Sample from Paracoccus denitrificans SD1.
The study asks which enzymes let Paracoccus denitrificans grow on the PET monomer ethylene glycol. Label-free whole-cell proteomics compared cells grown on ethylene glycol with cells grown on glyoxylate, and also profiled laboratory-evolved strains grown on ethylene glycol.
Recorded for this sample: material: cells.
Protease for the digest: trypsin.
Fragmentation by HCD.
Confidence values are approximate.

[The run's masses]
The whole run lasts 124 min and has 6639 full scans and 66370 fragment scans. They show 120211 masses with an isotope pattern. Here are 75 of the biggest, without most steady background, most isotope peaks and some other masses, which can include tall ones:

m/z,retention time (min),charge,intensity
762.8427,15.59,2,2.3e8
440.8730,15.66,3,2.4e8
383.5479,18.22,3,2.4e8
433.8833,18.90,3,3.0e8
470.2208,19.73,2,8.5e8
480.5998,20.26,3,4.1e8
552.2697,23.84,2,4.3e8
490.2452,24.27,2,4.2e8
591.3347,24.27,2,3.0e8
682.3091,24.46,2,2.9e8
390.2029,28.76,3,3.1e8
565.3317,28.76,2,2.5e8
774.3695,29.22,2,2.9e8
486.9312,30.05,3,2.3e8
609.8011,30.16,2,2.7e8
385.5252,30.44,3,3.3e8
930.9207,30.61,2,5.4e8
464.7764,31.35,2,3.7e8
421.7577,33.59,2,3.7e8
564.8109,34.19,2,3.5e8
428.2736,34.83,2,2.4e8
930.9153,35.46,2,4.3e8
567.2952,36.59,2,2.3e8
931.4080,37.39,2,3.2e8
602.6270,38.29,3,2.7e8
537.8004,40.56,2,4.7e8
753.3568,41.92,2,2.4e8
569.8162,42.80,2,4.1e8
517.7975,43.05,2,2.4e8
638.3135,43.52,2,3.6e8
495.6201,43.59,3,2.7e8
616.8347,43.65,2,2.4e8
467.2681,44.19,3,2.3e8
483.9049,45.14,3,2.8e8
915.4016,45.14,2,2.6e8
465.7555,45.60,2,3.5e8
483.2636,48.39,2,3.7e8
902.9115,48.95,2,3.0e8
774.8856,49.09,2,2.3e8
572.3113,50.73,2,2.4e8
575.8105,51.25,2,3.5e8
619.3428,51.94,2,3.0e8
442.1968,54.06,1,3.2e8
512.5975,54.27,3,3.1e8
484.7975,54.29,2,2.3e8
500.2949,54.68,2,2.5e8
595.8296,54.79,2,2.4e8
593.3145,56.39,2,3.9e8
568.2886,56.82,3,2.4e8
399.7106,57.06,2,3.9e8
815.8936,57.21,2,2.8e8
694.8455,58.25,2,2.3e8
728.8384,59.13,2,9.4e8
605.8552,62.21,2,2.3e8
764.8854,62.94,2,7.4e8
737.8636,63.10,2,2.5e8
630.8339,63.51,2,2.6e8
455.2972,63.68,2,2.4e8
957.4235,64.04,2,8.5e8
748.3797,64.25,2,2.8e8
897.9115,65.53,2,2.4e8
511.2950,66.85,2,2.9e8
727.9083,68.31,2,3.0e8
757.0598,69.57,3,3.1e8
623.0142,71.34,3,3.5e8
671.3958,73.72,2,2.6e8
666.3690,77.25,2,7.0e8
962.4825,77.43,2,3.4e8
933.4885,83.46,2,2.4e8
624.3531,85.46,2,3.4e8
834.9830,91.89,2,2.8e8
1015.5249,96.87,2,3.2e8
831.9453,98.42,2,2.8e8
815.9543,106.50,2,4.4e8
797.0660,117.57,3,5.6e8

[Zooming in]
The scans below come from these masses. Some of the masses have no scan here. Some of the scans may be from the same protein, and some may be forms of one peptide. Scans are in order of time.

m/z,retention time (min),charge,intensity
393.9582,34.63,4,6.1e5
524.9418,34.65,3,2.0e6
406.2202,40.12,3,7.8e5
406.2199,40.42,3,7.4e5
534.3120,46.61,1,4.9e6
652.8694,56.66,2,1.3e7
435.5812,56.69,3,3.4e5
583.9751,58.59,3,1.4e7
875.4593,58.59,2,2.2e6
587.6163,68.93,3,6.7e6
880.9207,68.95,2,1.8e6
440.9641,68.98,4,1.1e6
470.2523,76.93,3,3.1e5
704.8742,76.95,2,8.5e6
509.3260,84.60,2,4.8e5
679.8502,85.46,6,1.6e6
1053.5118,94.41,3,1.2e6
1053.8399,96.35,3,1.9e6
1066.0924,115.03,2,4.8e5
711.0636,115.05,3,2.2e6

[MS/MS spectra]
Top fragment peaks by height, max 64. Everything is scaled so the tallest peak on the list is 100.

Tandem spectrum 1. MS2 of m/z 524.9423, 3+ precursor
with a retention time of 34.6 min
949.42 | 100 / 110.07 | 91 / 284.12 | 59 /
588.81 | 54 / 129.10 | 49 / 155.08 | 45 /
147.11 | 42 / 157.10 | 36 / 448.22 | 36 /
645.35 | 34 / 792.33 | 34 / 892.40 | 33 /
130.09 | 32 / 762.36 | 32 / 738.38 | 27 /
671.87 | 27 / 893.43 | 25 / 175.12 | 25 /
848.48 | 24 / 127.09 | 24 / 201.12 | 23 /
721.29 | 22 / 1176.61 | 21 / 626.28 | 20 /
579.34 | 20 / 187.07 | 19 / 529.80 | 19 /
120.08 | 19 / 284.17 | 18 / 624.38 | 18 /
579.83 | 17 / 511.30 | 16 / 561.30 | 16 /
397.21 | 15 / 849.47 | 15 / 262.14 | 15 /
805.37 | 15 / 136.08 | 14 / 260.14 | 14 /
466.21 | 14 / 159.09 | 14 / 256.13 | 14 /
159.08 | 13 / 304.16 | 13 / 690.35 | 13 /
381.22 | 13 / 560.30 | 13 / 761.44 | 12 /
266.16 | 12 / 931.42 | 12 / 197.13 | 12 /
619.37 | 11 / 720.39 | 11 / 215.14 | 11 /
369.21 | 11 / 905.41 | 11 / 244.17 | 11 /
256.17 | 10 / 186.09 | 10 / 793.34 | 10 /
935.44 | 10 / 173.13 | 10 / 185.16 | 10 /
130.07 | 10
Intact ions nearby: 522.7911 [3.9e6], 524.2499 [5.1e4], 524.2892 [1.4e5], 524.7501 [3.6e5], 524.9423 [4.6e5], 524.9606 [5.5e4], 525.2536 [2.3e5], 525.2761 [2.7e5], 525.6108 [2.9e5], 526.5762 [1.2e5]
Candidates, best first:
1) PGEIGGDVSHLNLHK [0.99]
From: Glycine dehydrogenase (decarboxylating) (gcvP, A1B4J2)
Assigned peaks: y1 147.11, y2 284.17, y4 511.30, y5 624.38, y6 761.44, y6^2 381.22, y7 848.48, y10^2 560.30, y11 1176.61, y11^2 588.81, y12^2 645.35, y14^2 738.38, b2 155.08, b3 284.12, b4 397.21, b7 626.28, b10 949.42, y1-H2O 129.10, y1-NH3 130.09, y2-H2O 266.16, b10-H2O 931.42, b10-H2O^2 466.21, a2 127.09, a3 256.13, a4 369.21, internal GE-CO 159.08, internal GE 187.07, imm. H 110.07

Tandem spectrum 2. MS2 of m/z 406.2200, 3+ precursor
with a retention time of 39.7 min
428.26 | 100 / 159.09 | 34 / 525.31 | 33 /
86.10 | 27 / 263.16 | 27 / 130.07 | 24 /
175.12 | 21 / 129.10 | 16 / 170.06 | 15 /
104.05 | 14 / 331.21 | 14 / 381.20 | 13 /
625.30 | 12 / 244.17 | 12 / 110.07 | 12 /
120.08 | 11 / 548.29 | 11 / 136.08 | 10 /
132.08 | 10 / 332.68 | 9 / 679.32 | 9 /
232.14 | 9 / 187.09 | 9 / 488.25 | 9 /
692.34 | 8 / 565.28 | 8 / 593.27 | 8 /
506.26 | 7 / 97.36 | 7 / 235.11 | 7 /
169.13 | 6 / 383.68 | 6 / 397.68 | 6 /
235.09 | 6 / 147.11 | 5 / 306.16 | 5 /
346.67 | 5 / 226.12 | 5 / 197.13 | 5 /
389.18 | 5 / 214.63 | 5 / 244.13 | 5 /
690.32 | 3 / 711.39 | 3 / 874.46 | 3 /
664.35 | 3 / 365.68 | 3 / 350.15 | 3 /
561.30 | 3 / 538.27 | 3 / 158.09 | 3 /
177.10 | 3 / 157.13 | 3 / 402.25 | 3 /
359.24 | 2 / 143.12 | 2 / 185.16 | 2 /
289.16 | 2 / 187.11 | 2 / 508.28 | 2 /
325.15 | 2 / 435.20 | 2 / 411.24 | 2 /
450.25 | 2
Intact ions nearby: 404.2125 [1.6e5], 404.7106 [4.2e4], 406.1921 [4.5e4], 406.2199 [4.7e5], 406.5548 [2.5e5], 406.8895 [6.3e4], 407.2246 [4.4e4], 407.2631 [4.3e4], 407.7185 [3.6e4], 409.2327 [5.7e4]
Candidates, best first:
1) VDKYWPPVGR [0.99]
From: Glycine dehydrogenase (decarboxylating) (gcvP, A1B4J2)
Assigned peaks: y1 175.12, y2 232.14, y3 331.21, y4 428.26, y4^2 214.63, y5 525.31, y5^2 263.16, y6 711.39, y7 874.46, b4 506.26, b5 692.34, b5^2 346.67, y1-NH3 158.09, y4-NH3 411.24, y5-NH3 508.28, b4-H2O 488.25, a2 187.11, a5 664.35, internal PV-CO 169.13, internal PV 197.13, internal DK 244.13, internal YW 350.15, internal DKYW 593.27, imm. Y 136.08, imm. W 159.09

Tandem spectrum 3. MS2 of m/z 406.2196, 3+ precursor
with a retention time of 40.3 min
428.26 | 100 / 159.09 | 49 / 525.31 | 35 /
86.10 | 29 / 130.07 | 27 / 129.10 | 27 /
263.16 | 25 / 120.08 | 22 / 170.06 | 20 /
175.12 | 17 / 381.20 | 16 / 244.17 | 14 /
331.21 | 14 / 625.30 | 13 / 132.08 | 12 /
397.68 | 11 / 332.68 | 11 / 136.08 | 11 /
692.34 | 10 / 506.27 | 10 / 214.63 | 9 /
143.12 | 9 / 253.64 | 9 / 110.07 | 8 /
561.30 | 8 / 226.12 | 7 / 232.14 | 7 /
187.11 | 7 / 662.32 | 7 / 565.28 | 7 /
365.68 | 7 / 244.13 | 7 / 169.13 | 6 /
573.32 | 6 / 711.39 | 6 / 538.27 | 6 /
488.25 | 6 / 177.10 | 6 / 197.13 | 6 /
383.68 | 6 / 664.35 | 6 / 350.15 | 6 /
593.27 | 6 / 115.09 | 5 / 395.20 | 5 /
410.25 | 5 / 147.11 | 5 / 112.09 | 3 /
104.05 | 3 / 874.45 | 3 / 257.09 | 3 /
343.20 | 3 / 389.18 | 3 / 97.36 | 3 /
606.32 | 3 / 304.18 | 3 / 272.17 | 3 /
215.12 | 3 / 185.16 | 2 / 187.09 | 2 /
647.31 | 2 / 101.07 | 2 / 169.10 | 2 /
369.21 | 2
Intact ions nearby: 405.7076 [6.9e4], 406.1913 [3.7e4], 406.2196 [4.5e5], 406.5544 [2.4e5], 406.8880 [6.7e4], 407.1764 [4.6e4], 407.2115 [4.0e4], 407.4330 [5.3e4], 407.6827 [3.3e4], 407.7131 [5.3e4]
Same precursor as scan 2. Recurring here: that scan's y2, y3, y4, y4^2, y5, y5^2, y6 and y7.
Candidates, best first:
1) VDKYWPPVGR [0.99]
From: Glycine dehydrogenase (decarboxylating) (gcvP, A1B4J2)
Assigned peaks: y1 175.12, y2 232.14, y3 331.21, y4 428.26, y4^2 214.63, y5 525.31, y5^2 263.16, y6 711.39, y7 874.45, b3 343.20, b5 692.34, b6^2 395.20, y2-NH3 215.12, y4-H2O 410.25, b4-H2O 488.25, a2 187.11, a5 664.35, internal PV-CO 169.13, internal PV 197.13, internal DK 244.13, internal YW 350.15, internal DKYW 593.27, imm. R-NH3 112.09, imm. Y 136.08, imm. W 159.09

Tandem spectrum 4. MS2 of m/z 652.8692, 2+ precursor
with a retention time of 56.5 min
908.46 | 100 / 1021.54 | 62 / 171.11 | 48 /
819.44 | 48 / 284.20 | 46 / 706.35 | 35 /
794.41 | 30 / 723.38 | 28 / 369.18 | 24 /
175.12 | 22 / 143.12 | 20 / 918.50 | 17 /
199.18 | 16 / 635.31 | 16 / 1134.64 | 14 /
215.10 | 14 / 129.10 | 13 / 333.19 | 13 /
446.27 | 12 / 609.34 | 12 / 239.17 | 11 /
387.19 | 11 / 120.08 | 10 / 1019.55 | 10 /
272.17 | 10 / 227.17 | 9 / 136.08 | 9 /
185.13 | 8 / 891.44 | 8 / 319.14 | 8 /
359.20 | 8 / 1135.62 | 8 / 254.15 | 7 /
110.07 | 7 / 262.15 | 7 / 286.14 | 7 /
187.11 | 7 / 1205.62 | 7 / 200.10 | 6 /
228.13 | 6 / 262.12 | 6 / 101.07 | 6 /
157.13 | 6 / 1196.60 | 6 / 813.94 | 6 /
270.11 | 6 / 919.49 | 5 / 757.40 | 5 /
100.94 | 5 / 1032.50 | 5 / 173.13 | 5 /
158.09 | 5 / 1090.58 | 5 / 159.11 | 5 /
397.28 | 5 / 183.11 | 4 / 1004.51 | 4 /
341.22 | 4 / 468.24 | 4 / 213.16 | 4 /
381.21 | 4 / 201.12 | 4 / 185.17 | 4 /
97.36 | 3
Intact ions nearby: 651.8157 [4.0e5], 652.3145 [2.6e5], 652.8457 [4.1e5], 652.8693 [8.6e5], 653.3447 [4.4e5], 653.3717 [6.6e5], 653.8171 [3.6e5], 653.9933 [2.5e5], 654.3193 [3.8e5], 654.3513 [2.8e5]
Candidates, best first:
1) VAILNANYIASR [0.99]
From: Glycine dehydrogenase (decarboxylating) (gcvP, A1B4J2)
Assigned peaks: y1 175.12, y2 262.15, y3 333.19, y4 446.27, y5 609.34, y6 723.38, y7 794.41, y8 908.46, y9 1021.54, y10 1134.64, b2 171.11, b3 284.20, b4 397.28, y1-NH3 158.09, y6-NH3 706.35, y8-NH3 891.44, y9-NH3 1004.51, a2 143.12, internal AI-CO 157.13, internal AI 185.13, internal IL-CO 199.18, internal IL 227.17, internal LN 228.13, internal ILN 341.22, imm. Y 136.08

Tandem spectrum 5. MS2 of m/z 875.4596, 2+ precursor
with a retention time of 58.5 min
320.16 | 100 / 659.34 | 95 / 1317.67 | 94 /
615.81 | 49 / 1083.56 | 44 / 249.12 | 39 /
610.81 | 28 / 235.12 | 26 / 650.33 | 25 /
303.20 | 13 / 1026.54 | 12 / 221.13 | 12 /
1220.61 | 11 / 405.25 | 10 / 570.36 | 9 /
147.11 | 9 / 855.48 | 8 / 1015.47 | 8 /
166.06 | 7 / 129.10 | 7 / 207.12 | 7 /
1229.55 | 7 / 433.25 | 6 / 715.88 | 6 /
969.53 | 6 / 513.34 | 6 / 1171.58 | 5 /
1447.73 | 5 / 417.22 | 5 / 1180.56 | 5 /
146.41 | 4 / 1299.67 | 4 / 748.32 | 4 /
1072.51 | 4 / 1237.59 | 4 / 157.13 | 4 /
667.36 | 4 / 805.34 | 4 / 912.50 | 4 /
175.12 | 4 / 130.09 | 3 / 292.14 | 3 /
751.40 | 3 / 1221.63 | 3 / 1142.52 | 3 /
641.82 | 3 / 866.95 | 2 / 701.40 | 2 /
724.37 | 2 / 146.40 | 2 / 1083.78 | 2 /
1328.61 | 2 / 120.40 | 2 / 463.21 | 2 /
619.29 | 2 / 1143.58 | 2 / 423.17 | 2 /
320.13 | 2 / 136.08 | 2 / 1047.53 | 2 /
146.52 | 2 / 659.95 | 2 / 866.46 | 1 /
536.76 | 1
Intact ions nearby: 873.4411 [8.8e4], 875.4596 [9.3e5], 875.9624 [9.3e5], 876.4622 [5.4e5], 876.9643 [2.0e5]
Candidates, best first:
1) TFAIPHGGGGPGMGPIGVK [0.99]
From: Glycine dehydrogenase (decarboxylating) (gcvP, A1B4J2)
Assigned peaks: y1 147.11, y3 303.20, y5 513.34, y6 570.36, y7 701.40, y9 855.48, y10 912.50, y11 969.53, y12 1026.54, y13 1083.56, y14 1220.61, y14^2 610.81, y15 1317.67, y15^2 659.34, y16^2 715.88, y17^2 751.40, b2 249.12, b3 320.16, b4 433.25, b6 667.36, b7 724.37, b13 1180.56, b14 1237.59, b14^2 619.29, b16 1447.73, y1-H2O 129.10, y1-NH3 130.09, a2 221.13, a4 405.25, parent-H2O^2 866.46, parent-NH3^2 866.95, internal PH-CO 207.12, internal PH 235.12, internal PHG 292.14, internal PHGGGG 463.21

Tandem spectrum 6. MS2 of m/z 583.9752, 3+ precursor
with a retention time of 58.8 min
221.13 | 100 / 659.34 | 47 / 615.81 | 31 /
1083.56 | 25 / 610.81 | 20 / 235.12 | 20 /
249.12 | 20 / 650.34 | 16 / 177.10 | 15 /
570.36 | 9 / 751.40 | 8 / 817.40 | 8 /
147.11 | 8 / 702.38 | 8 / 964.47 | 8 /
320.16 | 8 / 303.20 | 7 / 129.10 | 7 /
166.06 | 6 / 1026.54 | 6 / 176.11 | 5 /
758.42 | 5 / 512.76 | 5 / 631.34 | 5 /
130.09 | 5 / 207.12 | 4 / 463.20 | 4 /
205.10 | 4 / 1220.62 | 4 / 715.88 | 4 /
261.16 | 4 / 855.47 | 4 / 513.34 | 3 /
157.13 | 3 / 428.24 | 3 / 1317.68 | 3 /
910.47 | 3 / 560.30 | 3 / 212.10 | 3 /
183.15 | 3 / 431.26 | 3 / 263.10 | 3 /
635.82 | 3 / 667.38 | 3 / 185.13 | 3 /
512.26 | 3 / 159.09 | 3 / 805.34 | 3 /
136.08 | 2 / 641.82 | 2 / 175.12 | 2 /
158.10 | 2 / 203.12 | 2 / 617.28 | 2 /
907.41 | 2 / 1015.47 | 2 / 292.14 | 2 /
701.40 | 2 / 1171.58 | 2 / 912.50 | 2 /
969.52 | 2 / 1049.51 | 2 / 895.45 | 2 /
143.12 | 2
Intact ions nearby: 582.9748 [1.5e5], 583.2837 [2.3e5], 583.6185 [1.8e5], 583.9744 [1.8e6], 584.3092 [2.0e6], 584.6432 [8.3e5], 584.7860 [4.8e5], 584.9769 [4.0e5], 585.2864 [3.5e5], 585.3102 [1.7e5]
Same neutral mass as scan 5, in a different charge state and at about the same time. Recurring here: that scan's y12, y13, y14, y14^2, y15, y15^2, y16^2 and y17^2.
Candidates, best first:
1) TFAIPHGGGGPGMGPIGVK [0.99]
From: Glycine dehydrogenase (decarboxylating) (gcvP, A1B4J2)
Assigned peaks: y1 147.11, y3 303.20, y5 513.34, y6 570.36, y7 701.40, y8 758.42, y9 855.47, y9^2 428.24, y10 912.50, y11 969.52, y12 1026.54, y13 1083.56, y14 1220.62, y14^2 610.81, y15 1317.68, y15^2 659.34, y16^2 715.88, y17^2 751.40, b2 249.12, b3 320.16, b10 895.45, b12 1049.51, y1-H2O 129.10, y1-NH3 130.09, a2 221.13, internal AI-CO 157.13, internal AI 185.13, internal PH-CO 207.12, internal GGP 212.10, internal PH 235.12, internal PHG 292.14, internal PHGGGG 463.20

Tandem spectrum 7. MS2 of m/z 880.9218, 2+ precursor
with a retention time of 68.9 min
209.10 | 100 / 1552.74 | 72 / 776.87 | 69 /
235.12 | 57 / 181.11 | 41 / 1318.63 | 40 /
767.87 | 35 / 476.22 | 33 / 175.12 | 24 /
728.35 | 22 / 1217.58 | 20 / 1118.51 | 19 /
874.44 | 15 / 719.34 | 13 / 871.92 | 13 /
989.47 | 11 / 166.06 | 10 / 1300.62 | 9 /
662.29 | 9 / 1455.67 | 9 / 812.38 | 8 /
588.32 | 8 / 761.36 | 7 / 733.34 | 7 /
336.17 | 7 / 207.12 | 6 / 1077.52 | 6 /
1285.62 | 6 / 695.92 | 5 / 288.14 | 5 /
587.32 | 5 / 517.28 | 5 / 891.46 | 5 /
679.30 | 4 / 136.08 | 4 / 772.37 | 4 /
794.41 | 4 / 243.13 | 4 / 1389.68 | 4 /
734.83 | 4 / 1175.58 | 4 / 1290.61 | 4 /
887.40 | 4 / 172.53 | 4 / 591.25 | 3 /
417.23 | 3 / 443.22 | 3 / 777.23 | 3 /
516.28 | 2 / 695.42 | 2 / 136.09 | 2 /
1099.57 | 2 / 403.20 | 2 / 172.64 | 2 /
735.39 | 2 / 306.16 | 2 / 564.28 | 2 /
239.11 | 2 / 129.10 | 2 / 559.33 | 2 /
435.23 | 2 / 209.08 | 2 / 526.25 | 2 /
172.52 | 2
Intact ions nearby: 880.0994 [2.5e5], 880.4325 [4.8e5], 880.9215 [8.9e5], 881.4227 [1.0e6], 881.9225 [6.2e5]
Candidates, best first:
1) HAPHTVEDLVADWDR [0.99]
From: Glycine dehydrogenase (decarboxylating) (gcvP, A1B4J2)
Assigned peaks: y1 175.12, y3 476.22, y4 591.25, y5 662.29, y6 761.36, y7 874.44, y8 989.47, y9 1118.51, y10 1217.58, y11 1318.63, y12 1455.67, y12^2 728.35, y13 1552.74, y13^2 776.87, y14^2 812.38, b2 209.10, b3 306.16, b4 443.22, b7 772.37, b8 887.40, b12 1285.62, y11-H2O 1300.62, y12-H2O^2 719.34, y13-H2O^2 767.87, b3-H2O 288.14, b5-H2O 526.25, a2 181.11, parent-H2O^2 871.92, internal PH-CO 207.12, internal PH 235.12, internal HT 239.11, internal PHT 336.17, internal PHTV 435.23, internal PHTVE 564.28, internal PHTVED 679.30

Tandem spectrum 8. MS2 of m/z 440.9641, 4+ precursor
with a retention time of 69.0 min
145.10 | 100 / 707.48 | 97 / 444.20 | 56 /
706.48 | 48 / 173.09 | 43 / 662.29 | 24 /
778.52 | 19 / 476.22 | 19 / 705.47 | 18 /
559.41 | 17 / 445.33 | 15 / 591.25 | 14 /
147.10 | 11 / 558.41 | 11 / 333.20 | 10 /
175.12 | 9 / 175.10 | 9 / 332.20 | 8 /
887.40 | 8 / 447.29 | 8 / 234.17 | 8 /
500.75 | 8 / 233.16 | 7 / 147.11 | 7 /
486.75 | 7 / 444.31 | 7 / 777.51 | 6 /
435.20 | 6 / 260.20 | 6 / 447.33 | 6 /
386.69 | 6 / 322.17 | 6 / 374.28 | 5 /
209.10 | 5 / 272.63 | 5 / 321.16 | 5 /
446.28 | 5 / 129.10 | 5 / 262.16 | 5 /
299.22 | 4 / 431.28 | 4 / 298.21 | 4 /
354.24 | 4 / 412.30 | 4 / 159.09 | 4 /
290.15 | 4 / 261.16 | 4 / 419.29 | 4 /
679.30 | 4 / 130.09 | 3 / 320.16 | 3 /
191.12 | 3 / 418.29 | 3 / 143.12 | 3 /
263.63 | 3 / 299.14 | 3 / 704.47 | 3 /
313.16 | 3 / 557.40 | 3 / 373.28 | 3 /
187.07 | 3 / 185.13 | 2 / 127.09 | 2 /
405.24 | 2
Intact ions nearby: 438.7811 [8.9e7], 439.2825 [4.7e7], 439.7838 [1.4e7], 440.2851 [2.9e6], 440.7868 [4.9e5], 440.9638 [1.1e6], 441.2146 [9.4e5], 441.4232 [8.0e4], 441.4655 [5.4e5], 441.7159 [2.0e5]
The same neutral mass as scan 7, in a different charge state and at about the same time. Recurring here: that scan's b2, b8, y1, y3, y4 and y5.
Candidates, best first:
1) HAPHTVEDLVADWDR [0.99]
From: Glycine dehydrogenase (decarboxylating) (gcvP, A1B4J2)
Assigned peaks: y1 175.12, y2 290.15, y3 476.22, y4 591.25, y5 662.29, b2 209.10, b5^2 272.63, b6^2 322.17, b7^2 386.69, b8 887.40, b8^2 444.20, b9^2 500.75, b5-H2O^2 263.63, b6-H2O^2 313.16, b8-H2O^2 435.20, imm. W 159.09

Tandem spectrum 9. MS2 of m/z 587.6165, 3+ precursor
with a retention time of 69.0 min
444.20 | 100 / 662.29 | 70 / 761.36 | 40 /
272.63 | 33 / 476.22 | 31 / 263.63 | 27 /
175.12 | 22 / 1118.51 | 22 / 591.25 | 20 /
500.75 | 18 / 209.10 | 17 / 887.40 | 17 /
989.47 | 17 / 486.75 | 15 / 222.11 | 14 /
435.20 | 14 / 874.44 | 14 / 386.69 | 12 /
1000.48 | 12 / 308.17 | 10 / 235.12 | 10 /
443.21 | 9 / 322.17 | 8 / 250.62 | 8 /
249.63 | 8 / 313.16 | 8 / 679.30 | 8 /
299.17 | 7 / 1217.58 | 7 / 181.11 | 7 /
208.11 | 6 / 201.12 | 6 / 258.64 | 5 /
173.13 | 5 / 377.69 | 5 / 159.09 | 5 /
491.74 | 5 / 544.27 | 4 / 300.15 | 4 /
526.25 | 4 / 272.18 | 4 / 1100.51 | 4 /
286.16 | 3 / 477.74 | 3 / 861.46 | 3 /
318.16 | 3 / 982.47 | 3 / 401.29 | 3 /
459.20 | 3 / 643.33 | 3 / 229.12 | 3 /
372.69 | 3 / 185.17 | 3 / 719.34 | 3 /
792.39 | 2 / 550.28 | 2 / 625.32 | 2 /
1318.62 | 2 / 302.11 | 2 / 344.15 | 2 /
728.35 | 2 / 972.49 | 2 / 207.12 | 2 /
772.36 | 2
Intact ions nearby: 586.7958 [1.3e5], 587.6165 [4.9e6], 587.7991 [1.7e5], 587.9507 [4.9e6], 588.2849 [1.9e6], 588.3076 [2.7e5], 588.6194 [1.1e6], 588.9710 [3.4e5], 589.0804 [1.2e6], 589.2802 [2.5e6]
Same neutral mass as scan 8, at another charge and at about the same time. Shared peaks include that scan's b7^2, b8, b8^2, b9^2, y1, y3, y4 and y5.
Candidates, best first:
1) HAPHTVEDLVADWDR [0.99]
From: Glycine dehydrogenase (decarboxylating) (gcvP, A1B4J2)
Assigned peaks: y1 175.12, y3 476.22, y4 591.25, y5 662.29, y6 761.36, y7 874.44, y8 989.47, y9 1118.51, y10 1217.58, y11 1318.62, y12^2 728.35, b2 209.10, b4 443.21, b4^2 222.11, b5 544.27, b5^2 272.63, b6 643.33, b6^2 322.17, b7^2 386.69, b8 887.40, b8^2 444.20, b9 1000.48, b9^2 500.75, b10^2 550.28, y3-NH3 459.20, y9-H2O 1100.51, y12-H2O^2 719.34, b5-H2O 526.25, b5-H2O^2 263.63, b6-H2O 625.32, b6-H2O^2 313.16, b7-H2O^2 377.69, b8-H2O^2 435.20, b9-H2O 982.47, b9-H2O^2 491.74, a2 181.11, a9 972.49, internal TV-CO 173.13, internal TV 201.12, internal PH-CO 207.12, internal VE 229.12, internal PH 235.12, internal DW 302.11, internal VED 344.15, internal PHTVED 679.30, imm. W 159.09

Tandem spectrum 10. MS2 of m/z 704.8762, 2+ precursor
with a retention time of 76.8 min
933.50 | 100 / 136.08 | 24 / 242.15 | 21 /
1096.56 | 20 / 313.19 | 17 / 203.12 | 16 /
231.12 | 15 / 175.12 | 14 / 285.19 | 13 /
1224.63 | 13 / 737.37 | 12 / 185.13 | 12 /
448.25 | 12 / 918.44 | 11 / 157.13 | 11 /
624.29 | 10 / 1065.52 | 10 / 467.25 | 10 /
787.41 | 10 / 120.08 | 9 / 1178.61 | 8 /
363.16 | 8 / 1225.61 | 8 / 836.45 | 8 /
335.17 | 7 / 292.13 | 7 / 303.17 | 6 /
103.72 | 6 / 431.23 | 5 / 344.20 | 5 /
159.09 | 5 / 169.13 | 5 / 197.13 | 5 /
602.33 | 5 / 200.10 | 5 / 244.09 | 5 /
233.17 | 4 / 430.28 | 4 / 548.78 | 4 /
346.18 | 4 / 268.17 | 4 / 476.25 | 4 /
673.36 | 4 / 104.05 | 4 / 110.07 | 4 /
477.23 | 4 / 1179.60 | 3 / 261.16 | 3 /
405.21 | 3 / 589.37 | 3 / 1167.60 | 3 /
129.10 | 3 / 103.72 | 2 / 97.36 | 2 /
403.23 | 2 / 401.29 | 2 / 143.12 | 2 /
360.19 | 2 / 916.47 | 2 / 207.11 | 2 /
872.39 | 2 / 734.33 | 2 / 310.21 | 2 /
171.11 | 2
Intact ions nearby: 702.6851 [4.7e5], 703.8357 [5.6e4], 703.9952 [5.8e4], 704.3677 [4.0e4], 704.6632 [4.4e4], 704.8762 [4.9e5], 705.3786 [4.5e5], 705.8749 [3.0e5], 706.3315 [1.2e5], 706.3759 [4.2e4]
Candidates, best first:
1) LAGAYPVLFMGNR [0.99]
From: Glycine dehydrogenase (decarboxylating) (gcvP, A1B4J2)
Assigned peaks: y1 175.12, y3 346.18, y4 477.23, y5 624.29, y6 737.37, y7 836.45, y8 933.50, y8^2 467.25, y9 1096.56, y9^2 548.78, y10 1167.60, b2 185.13, b3 242.15, b4 313.19, b5 476.25, y8-NH3 916.47, a2 157.13, a4 285.19, a5 448.25, internal PV-CO 169.13, internal PV 197.13, internal AGA 200.10, internal LF-CO 233.17, internal LF 261.16, internal GAY 292.13, internal PVL 310.21, internal YPV 360.19, internal AGAY 363.16, internal AYPV 431.23, imm. M 104.05, imm. F 120.08, imm. Y 136.08

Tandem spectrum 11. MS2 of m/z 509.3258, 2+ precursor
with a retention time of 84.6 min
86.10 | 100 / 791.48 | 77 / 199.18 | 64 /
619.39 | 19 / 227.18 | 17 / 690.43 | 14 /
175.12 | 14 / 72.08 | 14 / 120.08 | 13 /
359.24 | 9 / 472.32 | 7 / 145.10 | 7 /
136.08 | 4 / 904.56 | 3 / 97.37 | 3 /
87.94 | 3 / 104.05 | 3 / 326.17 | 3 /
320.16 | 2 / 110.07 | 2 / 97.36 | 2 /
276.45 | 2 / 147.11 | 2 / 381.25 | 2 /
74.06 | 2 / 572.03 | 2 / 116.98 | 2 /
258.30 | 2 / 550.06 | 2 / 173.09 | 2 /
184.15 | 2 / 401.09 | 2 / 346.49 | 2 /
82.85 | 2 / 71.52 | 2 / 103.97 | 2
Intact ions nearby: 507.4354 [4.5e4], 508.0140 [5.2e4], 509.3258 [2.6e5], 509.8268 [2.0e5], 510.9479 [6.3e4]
Candidates, best first:
1) LITAFLAIR [0.99]
From: Glycine dehydrogenase (decarboxylating) (gcvP, A1B4J2)
Assigned peaks: y1 175.12, y3 359.24, y4 472.32, y5 619.39, y6 690.43, y7 791.48, y8 904.56, b2 227.18, b4-H2O 381.25, a2 199.18, internal TA-CO 145.10, internal TA 173.09, internal TAF 320.16, imm. T 74.06, imm. L/I 86.10, imm. F 120.08

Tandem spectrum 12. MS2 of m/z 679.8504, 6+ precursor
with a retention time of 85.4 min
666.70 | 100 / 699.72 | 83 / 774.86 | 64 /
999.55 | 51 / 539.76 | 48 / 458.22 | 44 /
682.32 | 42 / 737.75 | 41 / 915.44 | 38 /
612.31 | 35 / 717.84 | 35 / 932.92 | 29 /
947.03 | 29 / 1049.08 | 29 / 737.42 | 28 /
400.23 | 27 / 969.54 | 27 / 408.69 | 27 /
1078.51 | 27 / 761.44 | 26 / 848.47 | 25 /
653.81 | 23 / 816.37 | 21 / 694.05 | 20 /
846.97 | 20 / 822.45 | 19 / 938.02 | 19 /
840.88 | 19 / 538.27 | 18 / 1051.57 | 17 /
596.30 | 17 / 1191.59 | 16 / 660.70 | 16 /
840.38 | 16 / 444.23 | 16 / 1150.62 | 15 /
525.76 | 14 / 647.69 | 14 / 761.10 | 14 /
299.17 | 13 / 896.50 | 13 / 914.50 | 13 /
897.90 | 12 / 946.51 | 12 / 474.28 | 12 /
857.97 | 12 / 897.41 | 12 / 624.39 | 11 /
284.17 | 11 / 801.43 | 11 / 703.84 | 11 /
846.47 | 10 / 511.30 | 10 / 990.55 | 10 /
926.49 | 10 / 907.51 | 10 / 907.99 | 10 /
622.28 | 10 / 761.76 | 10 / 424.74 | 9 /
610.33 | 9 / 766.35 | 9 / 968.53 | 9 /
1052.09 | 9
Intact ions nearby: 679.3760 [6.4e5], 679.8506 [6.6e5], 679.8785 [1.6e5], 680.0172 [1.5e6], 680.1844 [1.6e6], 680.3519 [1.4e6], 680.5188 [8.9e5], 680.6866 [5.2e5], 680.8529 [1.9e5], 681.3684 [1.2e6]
Against scan 1, this peptide measures about 2501.25 Da heavier. Recurring here: that scan's y2, y4, y5, y6 and y7.
Candidates, best first:
1) IAHDHGGQVYIDGANMNALVGLVRPGEIGGDVSHLNLHK [0.99]
From: Glycine dehydrogenase (decarboxylating) (gcvP, A1B4J2)
Assigned peaks: y2 284.17, y4 511.30, y5 624.39, y6 761.44, y7 848.47, y7^2 424.74, y8^2 474.28, y17^2 914.50, y18^3 647.69, y19^2 999.55, y19^3 666.70, y20^2 1049.08, y20^3 699.72, y21^3 737.42, y22^3 761.10, b8 816.37, b8^2 408.69, b9 915.44, b9^2 458.22, b10 1078.51, b10^2 539.76, b11 1191.59, b11^2 596.30, b12^2 653.81, b13^2 682.32, b14^2 717.84, b15^2 774.86, b16^2 840.38, b17^2 897.41, b18^2 932.92, b18^3 622.28, y19-H2O^2 990.55, b15-NH3^2 766.35, internal NAL 299.17, y21^3 isotope 737.75, b16^2 isotope 840.88

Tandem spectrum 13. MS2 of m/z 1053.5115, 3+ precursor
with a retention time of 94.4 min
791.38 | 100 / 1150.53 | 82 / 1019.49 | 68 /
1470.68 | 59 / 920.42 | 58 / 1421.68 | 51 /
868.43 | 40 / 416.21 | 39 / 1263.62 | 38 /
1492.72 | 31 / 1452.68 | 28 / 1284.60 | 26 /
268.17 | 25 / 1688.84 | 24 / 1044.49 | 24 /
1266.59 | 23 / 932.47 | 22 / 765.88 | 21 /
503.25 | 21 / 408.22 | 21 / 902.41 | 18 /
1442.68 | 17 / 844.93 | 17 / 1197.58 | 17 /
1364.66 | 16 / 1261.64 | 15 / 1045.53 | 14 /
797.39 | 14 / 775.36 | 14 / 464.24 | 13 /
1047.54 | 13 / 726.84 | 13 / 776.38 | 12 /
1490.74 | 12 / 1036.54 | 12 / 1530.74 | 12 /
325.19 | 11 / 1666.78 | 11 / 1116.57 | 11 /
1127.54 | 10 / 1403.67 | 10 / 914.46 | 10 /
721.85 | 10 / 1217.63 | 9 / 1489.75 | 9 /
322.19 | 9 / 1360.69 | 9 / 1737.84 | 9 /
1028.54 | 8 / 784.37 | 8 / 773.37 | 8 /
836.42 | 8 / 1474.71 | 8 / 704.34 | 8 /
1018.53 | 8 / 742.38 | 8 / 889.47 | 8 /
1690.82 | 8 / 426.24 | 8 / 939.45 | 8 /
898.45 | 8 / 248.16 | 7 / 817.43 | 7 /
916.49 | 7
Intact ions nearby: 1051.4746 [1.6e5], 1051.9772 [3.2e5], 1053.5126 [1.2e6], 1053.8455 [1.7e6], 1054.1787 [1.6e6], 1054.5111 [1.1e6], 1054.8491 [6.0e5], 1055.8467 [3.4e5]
Candidates, best first:
1) LIDNGFHAPTMSWPVAGTLMVEPTESETK [0.99]
From: Glycine dehydrogenase (decarboxylating) (gcvP, A1B4J2)
Assigned peaks: y2 248.16, y4 464.24, y7 791.38, y8 920.42, y9 1019.49, y10 1150.53, y11 1263.62, y12 1364.66, y13 1421.68, y14 1492.72, y16 1688.84, y16^2 844.93, b7 797.39, b8 868.43, b11 1197.58, b12 1284.60, b13 1470.68, b14^2 784.37, b16 1737.84, y7-H2O 773.37, y8-H2O 902.41, y13-H2O 1403.67, y14-H2O 1474.71, b12-H2O 1266.59, b13-H2O 1452.68, b13-H2O^2 726.84, b14-H2O^2 775.36, b18-H2O^2 939.45, a13 1442.68, internal PVA 268.17, internal PVAG 325.19, internal PVAGT 426.24

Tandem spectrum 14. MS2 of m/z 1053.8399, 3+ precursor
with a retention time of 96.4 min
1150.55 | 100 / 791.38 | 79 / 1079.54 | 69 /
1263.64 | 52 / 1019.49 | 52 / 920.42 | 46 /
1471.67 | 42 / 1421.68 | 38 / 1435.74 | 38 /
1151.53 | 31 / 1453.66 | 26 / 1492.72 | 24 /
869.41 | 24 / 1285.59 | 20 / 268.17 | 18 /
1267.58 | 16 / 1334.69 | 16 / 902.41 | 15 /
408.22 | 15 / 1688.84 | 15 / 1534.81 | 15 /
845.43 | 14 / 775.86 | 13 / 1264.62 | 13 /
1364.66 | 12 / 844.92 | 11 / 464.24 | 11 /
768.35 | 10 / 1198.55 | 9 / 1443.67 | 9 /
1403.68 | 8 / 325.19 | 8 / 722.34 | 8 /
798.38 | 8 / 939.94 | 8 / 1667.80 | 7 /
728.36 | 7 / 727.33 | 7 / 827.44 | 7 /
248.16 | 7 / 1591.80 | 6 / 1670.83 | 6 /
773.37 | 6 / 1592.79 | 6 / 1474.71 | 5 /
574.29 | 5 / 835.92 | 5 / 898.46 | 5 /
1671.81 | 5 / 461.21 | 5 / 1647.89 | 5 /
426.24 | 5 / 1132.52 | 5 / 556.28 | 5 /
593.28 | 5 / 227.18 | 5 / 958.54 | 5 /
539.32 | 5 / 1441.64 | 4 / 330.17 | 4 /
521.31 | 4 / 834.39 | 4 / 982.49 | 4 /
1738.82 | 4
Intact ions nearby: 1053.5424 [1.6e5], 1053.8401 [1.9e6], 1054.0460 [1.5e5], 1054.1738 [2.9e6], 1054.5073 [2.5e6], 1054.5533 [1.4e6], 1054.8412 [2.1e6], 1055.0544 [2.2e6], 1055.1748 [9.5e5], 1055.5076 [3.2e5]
Against scan 13, the neutral mass is about 0.99 Da heavier. The peaks in common include scan 13's y7, y8, y9, y12, y13, y14, y16 and y16^2. Shifted by that mass: that scan's b7 to 798.38, b8 to 869.41, b11 to 1198.55, b12 to 1285.59, b13 to 1471.67.
Candidates, best first:
1) LIDN[+0.9840]GFHAPTMSWPVAGTLMVEPTESETK [0.90]
From: Glycine dehydrogenase (decarboxylating) (gcvP, A1B4J2)
Assigned peaks: y2 248.16, y4 464.24, y5 593.28, y7 791.38, y8 920.42, y9 1019.49, y12 1364.66, y13 1421.68, y14 1492.72, y16 1688.84, y16^2 844.92, b2 227.18, b7 798.38, b8 869.41, b11 1198.55, b12 1285.59, b13 1471.67, b15 1667.80, b15^2 834.39, b16 1738.82, y7-H2O 773.37, y8-H2O 902.41, y10-H2O 1132.52, y13-H2O 1403.68, y14-H2O 1474.71, y16-H2O 1670.83, y16-NH3 1671.81, y16-H2O^2 835.92, b12-H2O 1267.58, b13-H2O 1453.66, b13-H2O^2 727.33, b14-H2O^2 775.86, b18-H2O^2 939.94, a13 1443.67, internal PVA 268.17, internal PVAG 325.19, internal PVAGT 426.24, internal PVAGTL 539.32, y16^2 isotope 845.43

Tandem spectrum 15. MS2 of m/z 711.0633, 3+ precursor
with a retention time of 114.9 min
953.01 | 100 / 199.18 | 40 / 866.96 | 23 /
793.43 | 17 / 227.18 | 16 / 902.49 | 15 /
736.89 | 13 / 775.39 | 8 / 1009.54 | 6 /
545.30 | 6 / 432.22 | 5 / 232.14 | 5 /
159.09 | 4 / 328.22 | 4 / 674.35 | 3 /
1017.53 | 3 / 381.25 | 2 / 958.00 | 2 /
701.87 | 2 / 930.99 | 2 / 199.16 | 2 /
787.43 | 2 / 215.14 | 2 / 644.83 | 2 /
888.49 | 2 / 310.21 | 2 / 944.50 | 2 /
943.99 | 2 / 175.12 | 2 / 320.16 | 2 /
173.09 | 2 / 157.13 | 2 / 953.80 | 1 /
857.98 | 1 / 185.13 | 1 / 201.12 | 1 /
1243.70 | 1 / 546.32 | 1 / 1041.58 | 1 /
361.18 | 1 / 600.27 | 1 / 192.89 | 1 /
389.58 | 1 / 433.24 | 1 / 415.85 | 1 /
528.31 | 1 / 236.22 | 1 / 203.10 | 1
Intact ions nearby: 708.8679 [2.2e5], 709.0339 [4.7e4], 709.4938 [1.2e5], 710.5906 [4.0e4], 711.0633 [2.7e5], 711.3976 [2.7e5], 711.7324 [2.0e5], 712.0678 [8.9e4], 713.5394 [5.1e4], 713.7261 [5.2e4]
Candidates, best first:
1) LITAFLAIRDEITEIAEGR [0.99]
From: Glycine dehydrogenase (decarboxylating) (gcvP, A1B4J2)
Assigned peaks: y1 175.12, y2 232.14, y3 361.18, y4 432.22, y5 545.30, y6 674.35, y7 775.39, y8 888.49, y9 1017.53, y11^2 644.83, y13^2 736.89, y14^2 793.43, y15^2 866.96, y16^2 902.49, y17^2 953.01, y18^2 1009.54, b2 227.18, b3 328.22, b5 546.32, b11 1243.70, y17-H2O^2 943.99, y17-NH3^2 944.50, b3-H2O 310.21, b4-H2O 381.25, b5-H2O 528.31, a2 199.18, internal LA-CO 157.13, internal TA 173.09, internal LA 185.13, internal IT 215.14, internal ITAF 433.24

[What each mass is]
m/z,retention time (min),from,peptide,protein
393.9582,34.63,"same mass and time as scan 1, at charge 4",PGEIGGDVSHLNLHK,gcvP
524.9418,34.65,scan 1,PGEIGGDVSHLNLHK,gcvP
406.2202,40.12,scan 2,VDKYWPPVGR,gcvP
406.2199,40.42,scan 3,VDKYWPPVGR,gcvP
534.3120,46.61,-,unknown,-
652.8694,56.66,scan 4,VAILNANYIASR,gcvP
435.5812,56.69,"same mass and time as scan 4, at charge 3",VAILNANYIASR,gcvP
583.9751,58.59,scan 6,TFAIPHGGGGPGMGPIGVK,gcvP
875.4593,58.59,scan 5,TFAIPHGGGGPGMGPIGVK,gcvP
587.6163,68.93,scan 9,HAPHTVEDLVADWDR,gcvP
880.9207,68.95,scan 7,HAPHTVEDLVADWDR,gcvP
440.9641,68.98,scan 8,HAPHTVEDLVADWDR,gcvP
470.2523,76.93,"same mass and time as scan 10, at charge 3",LAGAYPVLFMGNR,gcvP
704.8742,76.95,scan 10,LAGAYPVLFMGNR,gcvP
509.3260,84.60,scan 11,LITAFLAIR,gcvP
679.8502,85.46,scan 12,IAHDHGGQVYIDGANMNALVGLVRPGEIGGDVSHLNLHK,gcvP
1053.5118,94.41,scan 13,LIDNGFHAPTMSWPVAGTLMVEPTESETK,gcvP
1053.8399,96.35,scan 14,LIDN[+0.9840]GFHAPTMSWPVAGTLMVEPTESETK,gcvP
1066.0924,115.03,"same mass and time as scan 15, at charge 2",LITAFLAIRDEITEIAEGR,gcvP
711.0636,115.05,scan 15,LITAFLAIRDEITEIAEGR,gcvP

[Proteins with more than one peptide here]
- Scans 1, 2, 3, 4, 5, 6, 7, 8, 9, 10, 11, 12, 13, 14 and 15: 10 peptides of Glycine dehydrogenase (decarboxylating) (gcvP, A1B4J2). These scans cover residues 657-714, 764-788, 816-844, 850-868, 878-892 and 908-917 of its 942 residues.